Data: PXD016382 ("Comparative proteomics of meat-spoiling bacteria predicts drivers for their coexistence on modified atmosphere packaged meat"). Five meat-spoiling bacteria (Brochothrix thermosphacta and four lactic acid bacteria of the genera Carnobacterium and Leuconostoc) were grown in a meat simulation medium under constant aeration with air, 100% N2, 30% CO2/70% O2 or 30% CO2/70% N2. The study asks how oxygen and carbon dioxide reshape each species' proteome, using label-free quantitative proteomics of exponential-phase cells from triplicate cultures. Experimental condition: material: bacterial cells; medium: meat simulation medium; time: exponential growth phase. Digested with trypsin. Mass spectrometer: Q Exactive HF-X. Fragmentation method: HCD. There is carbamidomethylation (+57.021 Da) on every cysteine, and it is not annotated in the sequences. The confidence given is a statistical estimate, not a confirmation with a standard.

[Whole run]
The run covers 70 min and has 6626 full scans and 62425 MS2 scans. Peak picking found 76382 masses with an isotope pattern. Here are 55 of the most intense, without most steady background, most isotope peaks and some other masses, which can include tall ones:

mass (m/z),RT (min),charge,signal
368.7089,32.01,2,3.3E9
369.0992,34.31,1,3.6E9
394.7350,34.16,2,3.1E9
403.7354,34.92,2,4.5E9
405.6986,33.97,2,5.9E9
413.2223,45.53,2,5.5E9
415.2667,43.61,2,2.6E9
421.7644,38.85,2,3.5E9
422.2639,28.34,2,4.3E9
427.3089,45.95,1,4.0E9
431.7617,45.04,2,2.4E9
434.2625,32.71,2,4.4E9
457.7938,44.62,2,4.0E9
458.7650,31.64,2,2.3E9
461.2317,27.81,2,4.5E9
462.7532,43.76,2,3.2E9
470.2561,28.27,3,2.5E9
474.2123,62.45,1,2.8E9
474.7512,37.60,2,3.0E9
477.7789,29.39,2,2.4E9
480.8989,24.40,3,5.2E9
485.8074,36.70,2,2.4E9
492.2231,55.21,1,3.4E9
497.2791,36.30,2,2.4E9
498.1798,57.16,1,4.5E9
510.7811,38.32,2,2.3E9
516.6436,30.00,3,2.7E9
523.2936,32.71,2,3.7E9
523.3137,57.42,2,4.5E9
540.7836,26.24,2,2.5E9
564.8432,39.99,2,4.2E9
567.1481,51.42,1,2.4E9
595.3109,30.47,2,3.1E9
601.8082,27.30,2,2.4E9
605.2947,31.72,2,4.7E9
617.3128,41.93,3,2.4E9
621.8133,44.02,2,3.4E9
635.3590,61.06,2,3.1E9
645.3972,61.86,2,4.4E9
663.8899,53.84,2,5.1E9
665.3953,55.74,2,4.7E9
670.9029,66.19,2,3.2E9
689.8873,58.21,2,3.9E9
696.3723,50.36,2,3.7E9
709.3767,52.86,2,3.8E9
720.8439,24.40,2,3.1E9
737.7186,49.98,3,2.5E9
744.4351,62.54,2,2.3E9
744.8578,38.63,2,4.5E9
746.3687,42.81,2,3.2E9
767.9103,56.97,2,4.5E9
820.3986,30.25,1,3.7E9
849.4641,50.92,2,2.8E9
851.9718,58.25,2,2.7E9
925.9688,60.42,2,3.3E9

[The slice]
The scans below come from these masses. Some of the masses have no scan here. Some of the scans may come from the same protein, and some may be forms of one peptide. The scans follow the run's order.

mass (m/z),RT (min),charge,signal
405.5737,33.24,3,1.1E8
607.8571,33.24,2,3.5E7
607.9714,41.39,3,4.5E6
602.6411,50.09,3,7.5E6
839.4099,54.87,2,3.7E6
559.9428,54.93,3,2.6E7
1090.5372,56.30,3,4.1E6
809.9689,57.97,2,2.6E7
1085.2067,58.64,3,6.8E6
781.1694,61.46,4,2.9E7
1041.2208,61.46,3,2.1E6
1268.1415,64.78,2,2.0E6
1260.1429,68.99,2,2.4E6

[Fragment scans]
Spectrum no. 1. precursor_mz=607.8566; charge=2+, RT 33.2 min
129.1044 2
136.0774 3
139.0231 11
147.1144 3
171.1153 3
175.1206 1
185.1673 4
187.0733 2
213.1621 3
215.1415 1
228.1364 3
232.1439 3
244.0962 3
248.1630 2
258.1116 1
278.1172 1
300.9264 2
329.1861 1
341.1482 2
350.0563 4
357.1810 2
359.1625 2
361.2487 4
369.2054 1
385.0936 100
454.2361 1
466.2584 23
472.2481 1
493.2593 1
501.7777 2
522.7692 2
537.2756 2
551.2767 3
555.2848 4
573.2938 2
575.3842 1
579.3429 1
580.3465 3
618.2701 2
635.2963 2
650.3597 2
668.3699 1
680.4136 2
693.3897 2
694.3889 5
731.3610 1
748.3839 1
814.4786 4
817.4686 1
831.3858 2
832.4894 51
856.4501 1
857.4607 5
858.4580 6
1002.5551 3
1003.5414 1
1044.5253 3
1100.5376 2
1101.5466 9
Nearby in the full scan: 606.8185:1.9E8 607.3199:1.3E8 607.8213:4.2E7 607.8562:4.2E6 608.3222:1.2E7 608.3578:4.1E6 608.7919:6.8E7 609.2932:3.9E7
Suggested sequence: LVANHGVLYTK
Estimated confidence: 90%
From: Dps family protein (RAK27_03000, A0AAW9K5L5)
Peak annotations: 466.26 y8++ | 185.17 a2 | 147.11 y1 | 1002.56 y9 | 213.16 b2 | 136.08 Imm-Y | 129.10 y1-H2O | 248.16 y2 | 501.78 y9++ | 493.26 y9-NH3++ | 817.47 y7
Looks chimeric with: IGGEYNIPHGR (2+, m/z 606.82): 171.12 b2 | 175.12 y1 | 228.14 b3 | 232.14 y2 | 357.18 b4 | 369.21 y3 | 579.34 y5 | 693.39 y6 | 856.45 y7

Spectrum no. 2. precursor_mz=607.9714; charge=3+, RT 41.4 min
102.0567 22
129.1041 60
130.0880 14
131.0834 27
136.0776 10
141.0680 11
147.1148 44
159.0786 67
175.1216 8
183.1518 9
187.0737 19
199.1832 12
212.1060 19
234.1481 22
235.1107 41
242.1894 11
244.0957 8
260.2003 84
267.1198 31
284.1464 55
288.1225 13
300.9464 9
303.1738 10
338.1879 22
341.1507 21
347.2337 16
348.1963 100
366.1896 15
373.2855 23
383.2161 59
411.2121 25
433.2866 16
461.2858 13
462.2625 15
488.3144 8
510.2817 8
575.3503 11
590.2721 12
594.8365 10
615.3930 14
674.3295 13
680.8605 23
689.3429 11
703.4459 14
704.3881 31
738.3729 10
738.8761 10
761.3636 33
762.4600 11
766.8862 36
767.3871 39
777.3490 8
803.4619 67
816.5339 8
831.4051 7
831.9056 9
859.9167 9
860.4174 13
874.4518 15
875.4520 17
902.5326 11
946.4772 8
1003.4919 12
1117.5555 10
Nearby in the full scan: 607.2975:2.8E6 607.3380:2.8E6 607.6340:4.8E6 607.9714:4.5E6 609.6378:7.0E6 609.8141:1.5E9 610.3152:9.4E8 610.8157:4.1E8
Suggested sequence: KVSAEDM(ox)VASVVHDYR
Estimated confidence: 90%
From: Dps family protein (RAK27_03000, A0AAW9K5L5)
Peak annotations: 338.19 y2 | 102.06 Imm-E | 875.45 y7 | 590.27 y4 | 689.34 y5 | 136.08 Imm-Y | 946.48 y8 | 175.12 y1 | 777.35 b7
Looks chimeric with: TGEGDGDDEQIKIDLSK (3+, m/z 607.30): 147.11 y1 | 159.08 b2 | 234.15 y2 | 288.12 b3 | 347.23 y3 | 462.26 y4 | 703.45 y6

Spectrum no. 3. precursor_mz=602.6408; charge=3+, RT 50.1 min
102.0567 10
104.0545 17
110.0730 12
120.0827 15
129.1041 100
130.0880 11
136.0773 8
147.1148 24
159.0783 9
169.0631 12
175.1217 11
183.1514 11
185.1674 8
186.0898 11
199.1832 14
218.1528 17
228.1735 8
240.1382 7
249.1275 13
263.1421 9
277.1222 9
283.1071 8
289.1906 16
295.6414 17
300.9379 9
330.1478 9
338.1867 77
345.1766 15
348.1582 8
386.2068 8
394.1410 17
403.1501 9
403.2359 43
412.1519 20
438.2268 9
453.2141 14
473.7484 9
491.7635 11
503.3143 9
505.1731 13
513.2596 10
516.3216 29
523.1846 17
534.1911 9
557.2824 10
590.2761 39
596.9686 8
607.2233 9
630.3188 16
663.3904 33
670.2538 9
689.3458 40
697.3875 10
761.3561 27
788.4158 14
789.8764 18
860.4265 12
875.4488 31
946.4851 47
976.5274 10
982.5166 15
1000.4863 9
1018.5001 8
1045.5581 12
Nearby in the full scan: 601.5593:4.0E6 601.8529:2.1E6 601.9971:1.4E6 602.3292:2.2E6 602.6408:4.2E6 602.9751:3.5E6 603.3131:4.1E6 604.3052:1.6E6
Compared with scan 2, the neutral mass is about 15.99 Da lighter. Recurring here: that scan's y1, y2, y4, y5, y7 and y8. Moved by the same mass: scan 2's b7 to 761.36.
Suggested sequence: KVSAEDMVASVVHDYR
Estimated confidence: 99%
From: Dps family protein (RAK27_03000, A0AAW9K5L5)
Peak annotations: 338.19 y2 | 946.49 y8 | 689.35 y5 | 590.28 y4 | 875.45 y7 | 761.36 b7 | 789.88 y14++ | 295.64 y4++ | 104.05 Imm-M | 630.32 b6 | 345.18 y5++ | 453.21 y3 | 788.42 y6 | 1045.56 y9 | 860.43 b8 | 110.07 Imm-H | 175.12 y1 | 102.06 Imm-E | 1000.49 b10-H2O | 473.75 y8++ | 438.23 y7++ | 159.08 internal SA | 403.15 internal SAED | 228.17 b2 | 1018.50 b10 | 136.08 Imm-Y | 596.97 parent-NH3+++

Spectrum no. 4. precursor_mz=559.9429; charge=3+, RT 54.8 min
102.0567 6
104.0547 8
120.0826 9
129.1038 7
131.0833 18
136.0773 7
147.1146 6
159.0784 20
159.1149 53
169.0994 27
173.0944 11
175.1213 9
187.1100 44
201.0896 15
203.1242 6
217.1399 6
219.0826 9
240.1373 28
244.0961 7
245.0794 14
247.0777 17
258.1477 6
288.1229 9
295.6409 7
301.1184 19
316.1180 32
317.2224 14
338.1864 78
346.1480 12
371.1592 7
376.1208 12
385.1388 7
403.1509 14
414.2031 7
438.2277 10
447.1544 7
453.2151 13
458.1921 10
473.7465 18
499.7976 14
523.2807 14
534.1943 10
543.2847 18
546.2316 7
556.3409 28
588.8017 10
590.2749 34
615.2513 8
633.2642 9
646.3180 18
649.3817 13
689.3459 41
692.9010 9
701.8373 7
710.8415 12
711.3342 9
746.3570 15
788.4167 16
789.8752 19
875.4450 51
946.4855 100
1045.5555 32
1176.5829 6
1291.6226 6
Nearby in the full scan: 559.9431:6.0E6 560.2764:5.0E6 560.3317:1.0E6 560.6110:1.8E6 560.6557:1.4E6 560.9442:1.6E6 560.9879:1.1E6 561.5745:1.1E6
Compared with scan 3, the neutral mass is about 128.09 Da lighter. The peaks in common include scan 3's y5, y6, y7, y7++, y8, y8++, y9 and y14++. Shifted by that mass: that scan's b7 to 633.26 (b6 here).
Suggested sequence: VSAEDMVASVVHDYR
Estimated confidence: 99%
From: Dps family protein (RAK27_03000, A0AAW9K5L5)
Peak annotations: 946.49 y8 | 338.19 y2 | 159.11 a2 | 875.45 y7 | 187.11 b2 | 689.35 y5 | 590.27 y4 | 316.12 internal AED | 1045.56 y9 | 240.14 b3-H2O | 169.10 b2-H2O | 159.08 internal SA | 789.88 y14++ | 473.75 y8++ | 131.08 internal SA-CO | 646.32 y11++ | 247.08 internal DM | 788.42 y6 | 746.36 y13++ | 201.09 internal AE | 403.15 internal SAED | 245.08 internal ED | 523.28 y9++ | 453.22 y3 | 376.12 internal EDM | 710.84 y12++ | 346.15 internal DMV | 173.09 internal AE-CO | 588.80 y10++ | 438.23 y7++ | 175.12 y1 | 219.08 internal DM-CO | 633.26 b6 | 288.12 internal SAE | 104.05 Imm-M | 615.25 b6-H2O | 295.64 y4++ | 136.08 Imm-Y | 701.84 y12-H2O++ | 1291.62 y11 | 102.06 Imm-E | 258.15 b3

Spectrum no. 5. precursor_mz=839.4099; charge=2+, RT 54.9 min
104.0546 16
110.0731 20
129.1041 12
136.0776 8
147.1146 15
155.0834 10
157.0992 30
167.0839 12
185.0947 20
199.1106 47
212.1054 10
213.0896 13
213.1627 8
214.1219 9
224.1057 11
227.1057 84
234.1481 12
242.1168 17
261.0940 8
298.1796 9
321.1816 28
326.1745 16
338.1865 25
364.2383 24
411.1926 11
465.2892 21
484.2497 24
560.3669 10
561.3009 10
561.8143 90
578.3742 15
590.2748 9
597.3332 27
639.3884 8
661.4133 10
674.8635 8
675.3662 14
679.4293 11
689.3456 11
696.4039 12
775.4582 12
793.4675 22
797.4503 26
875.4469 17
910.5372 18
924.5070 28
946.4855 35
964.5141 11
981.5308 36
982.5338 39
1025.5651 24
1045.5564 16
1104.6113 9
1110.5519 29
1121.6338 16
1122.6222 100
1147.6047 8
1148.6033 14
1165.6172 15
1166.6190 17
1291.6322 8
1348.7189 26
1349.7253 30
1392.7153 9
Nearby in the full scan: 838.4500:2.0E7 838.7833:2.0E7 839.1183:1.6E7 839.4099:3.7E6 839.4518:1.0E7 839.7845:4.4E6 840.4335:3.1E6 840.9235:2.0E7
The same neutral mass as scan 4, at another charge and at about the same time. Recurring here: that scan's y2, y4, y5, y7, y8, y9 and y11.
Suggested sequence: VSAEDMVASVVHDYR
Estimated confidence: 90%
From: Dps family protein (RAK27_03000, A0AAW9K5L5)
Peak annotations: 946.49 y8 | 338.19 y2 | 110.07 Imm-H | 875.45 y7 | 1045.56 y9 | 104.05 Imm-M | 689.35 y5 | 590.27 y4 | 136.08 Imm-Y | 1291.63 y11

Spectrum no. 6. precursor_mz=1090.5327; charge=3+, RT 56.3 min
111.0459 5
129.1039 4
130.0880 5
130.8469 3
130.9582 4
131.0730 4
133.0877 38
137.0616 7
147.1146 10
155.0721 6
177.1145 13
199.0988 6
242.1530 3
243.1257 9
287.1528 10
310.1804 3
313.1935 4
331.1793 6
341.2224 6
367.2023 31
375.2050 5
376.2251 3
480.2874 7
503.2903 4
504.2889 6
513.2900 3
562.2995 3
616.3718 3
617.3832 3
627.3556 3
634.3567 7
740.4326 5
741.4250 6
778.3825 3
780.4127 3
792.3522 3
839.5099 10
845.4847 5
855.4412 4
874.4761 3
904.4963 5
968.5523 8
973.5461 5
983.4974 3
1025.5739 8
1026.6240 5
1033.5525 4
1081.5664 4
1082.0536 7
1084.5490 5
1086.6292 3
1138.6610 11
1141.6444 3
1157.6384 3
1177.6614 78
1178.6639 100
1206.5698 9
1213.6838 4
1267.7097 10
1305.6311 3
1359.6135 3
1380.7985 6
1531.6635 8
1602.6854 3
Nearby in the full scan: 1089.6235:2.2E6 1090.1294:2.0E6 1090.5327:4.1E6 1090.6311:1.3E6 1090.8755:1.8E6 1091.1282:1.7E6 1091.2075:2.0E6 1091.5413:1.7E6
Suggested sequence: ILRDELVEGIELTGEAGDDCTQDM(ox)LIGYK
Estimated confidence: 90%
From: Dps family protein (RAK27_03000, A0AAW9K5L5)
Peak annotations: 367.20 y3 | 1138.66 b10 | 147.11 y1 | 839.51 b7 | 1267.71 b11 | 968.55 b8 | 1025.57 b9 | 1531.66 y13 | 480.29 y4 | 634.36 b11++ | 741.43 b13++ | 504.29 b9-H2O++ | 1380.80 b12 | 740.43 b6 | 130.09 y1-NH3 | 1084.55 y9 | 855.44 y7 | 129.10 y1-H2O | 983.50 y8 | 513.29 b9++ | 310.18 y2 | 1359.61 y11 | 627.36 b5 | 1602.69 y14

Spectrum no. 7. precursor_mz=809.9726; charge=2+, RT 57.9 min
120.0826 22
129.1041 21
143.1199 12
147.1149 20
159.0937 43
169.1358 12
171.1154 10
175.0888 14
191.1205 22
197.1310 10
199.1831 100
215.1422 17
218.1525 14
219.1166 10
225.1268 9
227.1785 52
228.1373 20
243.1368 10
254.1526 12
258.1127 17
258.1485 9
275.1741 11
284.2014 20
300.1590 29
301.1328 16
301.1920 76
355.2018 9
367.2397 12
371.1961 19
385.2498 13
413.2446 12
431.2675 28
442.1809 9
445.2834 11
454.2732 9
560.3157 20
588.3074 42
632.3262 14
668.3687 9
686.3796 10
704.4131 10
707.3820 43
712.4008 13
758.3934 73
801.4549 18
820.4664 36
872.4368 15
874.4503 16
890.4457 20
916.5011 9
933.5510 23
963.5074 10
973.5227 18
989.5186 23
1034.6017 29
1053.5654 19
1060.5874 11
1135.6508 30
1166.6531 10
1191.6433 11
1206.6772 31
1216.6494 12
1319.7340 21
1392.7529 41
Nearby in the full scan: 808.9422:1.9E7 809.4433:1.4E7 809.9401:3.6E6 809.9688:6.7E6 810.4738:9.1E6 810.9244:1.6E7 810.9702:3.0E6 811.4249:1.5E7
Suggested sequence: ILGEATTLIFEGVQK
Estimated confidence: 90%
From: ABC transporter ATP-binding protein (RAK27_01380, A0AAW9JUH4)
Peak annotations: 199.18 a2 | 227.18 b2 | 707.38 y6 | 1392.75 y13 | 820.47 y7 | 1206.68 y11 | 1135.65 y10 | 300.16 internal LGE | 1034.60 y9 | 431.27 y4 | 933.55 y8 | 120.08 Imm-F | 129.10 y1-H2O | 147.11 y1 | 284.20 b3 | 228.14 internal VQ | 560.32 y5 | 371.20 internal LGEA | 801.45 parent-NH3++ | 258.11 internal GEA | 215.14 internal TL | 385.25 a4 | 143.12 internal LG-CO | 413.24 b4 | 275.17 y2 | 171.12 internal LG | 197.13 internal TL-H2O | 686.38 b7 | 668.37 y12++ | 258.15 y2-NH3

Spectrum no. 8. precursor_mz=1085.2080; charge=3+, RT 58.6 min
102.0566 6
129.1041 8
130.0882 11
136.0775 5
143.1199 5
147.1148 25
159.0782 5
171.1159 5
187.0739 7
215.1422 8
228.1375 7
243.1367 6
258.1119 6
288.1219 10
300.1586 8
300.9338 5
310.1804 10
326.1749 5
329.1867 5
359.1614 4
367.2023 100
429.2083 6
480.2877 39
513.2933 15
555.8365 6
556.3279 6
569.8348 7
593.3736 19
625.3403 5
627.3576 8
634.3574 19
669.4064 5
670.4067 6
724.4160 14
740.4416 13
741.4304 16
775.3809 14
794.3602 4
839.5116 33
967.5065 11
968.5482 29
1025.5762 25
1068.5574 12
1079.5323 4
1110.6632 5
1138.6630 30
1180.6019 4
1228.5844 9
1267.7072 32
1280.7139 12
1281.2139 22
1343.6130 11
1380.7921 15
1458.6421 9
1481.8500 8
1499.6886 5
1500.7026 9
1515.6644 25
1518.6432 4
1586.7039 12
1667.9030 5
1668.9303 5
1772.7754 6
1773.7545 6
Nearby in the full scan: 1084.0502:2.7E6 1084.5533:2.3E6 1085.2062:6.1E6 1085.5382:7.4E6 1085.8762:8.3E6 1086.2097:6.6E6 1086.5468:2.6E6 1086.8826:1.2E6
Relative to scan 6, the neutral mass is about 15.97 Da lighter. Shared peaks include scan 6's b11, b11++, b12, b13++, y1, y2, y3 and y4. Shifted by that mass: scan 6's y8 to 967.51, y9 to 1068.56, y11 to 1343.61, y13 to 1515.66, y14 to 1586.70.
Suggested sequence: ILRDELVEGIELTGEAGDDCTQDMLIGYK
Estimated confidence: 99%
From: Dps family protein (RAK27_03000, A0AAW9K5L5)
Peak annotations: 367.20 y3 | 480.29 y4 | 839.51 b7 | 1267.71 b11 | 1138.66 b10 | 968.55 b8 | 1515.66 y13 | 1025.58 b9 | 147.11 y1 | 593.37 y5 | 634.36 b11++ | 741.43 b13++ | 1380.79 b12 | 513.29 b9++ | 724.42 y6 | 740.44 b6 | 1586.70 y14 | 1068.56 y9 | 967.51 y8 | 1343.61 y11 | 130.09 y1-NH3 | 310.18 y2 | 288.12 internal TGE | 1458.64 y12 | 1228.58 y10 | 129.10 y1-H2O | 215.14 internal LT | 627.36 b5 | 1481.85 b13 | 300.16 internal EGI | 187.07 internal EG | 569.83 b10++ | 243.14 internal EL | 1772.78 y16 | 258.11 internal GEA | 102.06 Imm-E | 1667.90 b15 | 1110.66 a10 | 136.08 Imm-Y | 171.12 internal GI | 143.12 internal GI-CO | 159.08 internal TG | 359.16 internal TGEA | 1079.53 parent-NH3+++

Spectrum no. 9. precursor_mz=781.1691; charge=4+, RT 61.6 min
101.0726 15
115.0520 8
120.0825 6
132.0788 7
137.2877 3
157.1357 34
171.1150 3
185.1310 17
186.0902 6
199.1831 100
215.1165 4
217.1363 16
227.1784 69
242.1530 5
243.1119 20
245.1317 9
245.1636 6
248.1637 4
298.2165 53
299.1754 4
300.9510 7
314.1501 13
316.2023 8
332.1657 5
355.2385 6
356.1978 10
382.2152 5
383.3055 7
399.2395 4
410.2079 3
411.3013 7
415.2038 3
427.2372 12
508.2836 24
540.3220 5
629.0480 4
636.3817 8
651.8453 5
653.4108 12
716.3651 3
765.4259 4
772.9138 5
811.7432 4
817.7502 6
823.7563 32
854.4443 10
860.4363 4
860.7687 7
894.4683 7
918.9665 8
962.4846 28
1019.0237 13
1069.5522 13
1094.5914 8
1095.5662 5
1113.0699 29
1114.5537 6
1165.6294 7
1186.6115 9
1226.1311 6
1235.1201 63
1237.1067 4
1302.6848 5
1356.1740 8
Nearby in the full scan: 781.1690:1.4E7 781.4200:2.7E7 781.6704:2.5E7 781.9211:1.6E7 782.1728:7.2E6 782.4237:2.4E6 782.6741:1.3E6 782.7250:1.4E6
Suggested sequence: LIAIGGQPFSTLSEYLEHASIEEKPYTK
Estimated confidence: 99%
From: Dps family protein (RAK27_03000, A0AAW9K5L5)
Peak annotations: 199.18 a2 | 227.18 b2 | 1235.12 y21++ | 298.22 b3 | 157.14 internal IA-CO | 823.76 y21+++ | 1113.07 y19++ | 962.48 y16++ | 508.28 y4 | 243.11 internal GGQ | 185.13 internal IA | 217.14 internal PF-CO | 101.07 Imm-Q | 1069.55 y18++ | 1019.02 y17++ | 653.41 b7 | 356.20 internal IGGQ | 854.44 y14++ | 1186.61 y20++ | 245.13 internal PF | 115.05 internal GG | 1094.59 y9 | 636.38 y5 | 1356.17 y24++ | 918.97 y15++ | 1165.63 y10 | 411.30 b4 | 383.31 a4 | 894.47 y7 | 355.24 internal IAIG | 1226.13 y21-H2O++ | 186.09 internal GQ | 120.08 Imm-F | 332.17 internal PFS | 772.91 y13++ | 242.15 internal AIG | 1302.68 y11 | 651.85 y11++ | 765.43 y6 | 299.18 internal AIGG | 248.16 y2 | 716.37 y12++ | 171.12 internal IG

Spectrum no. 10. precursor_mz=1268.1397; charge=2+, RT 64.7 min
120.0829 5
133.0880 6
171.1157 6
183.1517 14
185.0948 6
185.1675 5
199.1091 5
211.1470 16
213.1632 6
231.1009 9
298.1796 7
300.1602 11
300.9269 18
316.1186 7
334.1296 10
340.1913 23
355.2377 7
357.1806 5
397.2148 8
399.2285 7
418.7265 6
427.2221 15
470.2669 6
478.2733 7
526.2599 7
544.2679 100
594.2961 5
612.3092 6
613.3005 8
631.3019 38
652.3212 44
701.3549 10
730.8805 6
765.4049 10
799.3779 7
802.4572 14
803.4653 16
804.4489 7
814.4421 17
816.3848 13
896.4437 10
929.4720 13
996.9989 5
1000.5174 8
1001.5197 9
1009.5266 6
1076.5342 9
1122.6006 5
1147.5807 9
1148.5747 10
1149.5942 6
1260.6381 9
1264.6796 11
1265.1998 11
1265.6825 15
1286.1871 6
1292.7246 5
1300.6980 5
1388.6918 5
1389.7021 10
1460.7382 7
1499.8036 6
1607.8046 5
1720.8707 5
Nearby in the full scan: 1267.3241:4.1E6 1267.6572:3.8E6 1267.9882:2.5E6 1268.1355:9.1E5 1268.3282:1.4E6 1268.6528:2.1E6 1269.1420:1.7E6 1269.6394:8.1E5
Suggested sequence: TEIDKNIWM(ox)LQAFLGQSPLEGE
Estimated confidence: 99%
From: Dps family protein (RAK27_03000, A0AAW9K5L5)
Peak annotations: 544.27 y5 | 631.30 y6 | 340.19 internal PLE | 814.44 b7 | 427.22 internal SPLE | 929.47 y9 | 816.38 y8 | 300.16 internal LEG | 334.13 y3 | 1148.57 y11 13C | 701.35 b6 | 1147.58 y11 | 1260.64 b10 | 1001.52 b8 13C | 231.10 b2 | 1076.53 y10 | 1000.52 b8 | 397.21 internal PLEG | 526.26 y5-H2O | 298.18 internal SPL | 316.12 y3-H2O | 1388.69 b11 | 120.08 Imm-F

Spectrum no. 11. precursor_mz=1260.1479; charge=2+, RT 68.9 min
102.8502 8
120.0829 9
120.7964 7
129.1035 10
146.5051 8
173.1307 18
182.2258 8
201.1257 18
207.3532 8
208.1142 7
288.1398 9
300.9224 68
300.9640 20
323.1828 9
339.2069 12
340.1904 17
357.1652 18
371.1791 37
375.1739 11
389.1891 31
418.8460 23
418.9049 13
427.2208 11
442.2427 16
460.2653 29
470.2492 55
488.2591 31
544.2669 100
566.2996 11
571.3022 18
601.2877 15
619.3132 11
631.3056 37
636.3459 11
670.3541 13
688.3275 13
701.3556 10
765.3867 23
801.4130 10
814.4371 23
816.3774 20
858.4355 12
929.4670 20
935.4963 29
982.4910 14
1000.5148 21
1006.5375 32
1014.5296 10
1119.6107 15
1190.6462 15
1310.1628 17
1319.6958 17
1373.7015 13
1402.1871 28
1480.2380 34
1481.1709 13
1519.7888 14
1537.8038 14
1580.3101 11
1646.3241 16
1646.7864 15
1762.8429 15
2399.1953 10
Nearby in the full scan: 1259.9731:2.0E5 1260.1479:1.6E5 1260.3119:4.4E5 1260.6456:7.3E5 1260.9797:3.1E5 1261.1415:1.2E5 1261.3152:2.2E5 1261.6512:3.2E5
Compared with scan 10, the neutral mass is about 15.98 Da lighter. Recurring here: that scan's b6, b7, b8, y5, y6, y8 and y9.
Suggested sequence: TEIDKNIWMLQAFLGQSPLEGE
Estimated confidence: 90%
From: Dps family protein (RAK27_03000, A0AAW9K5L5)
Peak annotations: 544.27 y5 | 631.31 y6 | 814.44 b7 | 1000.51 b8 | 816.38 y8 | 929.47 y9 | 340.19 internal PLE | 427.22 internal SPLE | 701.36 b6 | 120.08 Imm-F

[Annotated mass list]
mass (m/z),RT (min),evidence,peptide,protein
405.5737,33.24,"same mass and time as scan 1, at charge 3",LVANHGVLYTK,Dps family protein (A0AAW9K5L5)
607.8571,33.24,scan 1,LVANHGVLYTK,Dps family protein (A0AAW9K5L5)
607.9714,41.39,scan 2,KVSAEDM(ox)VASVVHDYR,Dps family protein (A0AAW9K5L5)
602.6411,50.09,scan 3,KVSAEDMVASVVHDYR,Dps family protein (A0AAW9K5L5)
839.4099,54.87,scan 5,VSAEDMVASVVHDYR,Dps family protein (A0AAW9K5L5)
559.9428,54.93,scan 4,VSAEDMVASVVHDYR,Dps family protein (A0AAW9K5L5)
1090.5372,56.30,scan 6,ILRDELVEGIELTGEAGDDCTQDM(ox)LIGYK,Dps family protein (A0AAW9K5L5)
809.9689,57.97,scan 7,ILGEATTLIFEGVQK,ABC transporter ATP-binding protein (A0AAW9JUH4)
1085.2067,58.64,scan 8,ILRDELVEGIELTGEAGDDCTQDMLIGYK,Dps family protein (A0AAW9K5L5)
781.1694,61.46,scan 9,LIAIGGQPFSTLSEYLEHASIEEKPYTK,Dps family protein (A0AAW9K5L5)
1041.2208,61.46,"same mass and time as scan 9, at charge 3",LIAIGGQPFSTLSEYLEHASIEEKPYTK,Dps family protein (A0AAW9K5L5)
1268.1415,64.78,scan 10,TEIDKNIWM(ox)LQAFLGQSPLEGE,Dps family protein (A0AAW9K5L5)
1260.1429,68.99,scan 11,TEIDKNIWMLQAFLGQSPLEGE,Dps family protein (A0AAW9K5L5)

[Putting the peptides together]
- Scans 1, 2, 3, 4, 5, 6, 8, 9, 10 and 11: 6 peptides of Dps family protein (RAK27_03000, A0AAW9K5L5). These scans cover residues 15-25 and 63-157 of its 157 residues.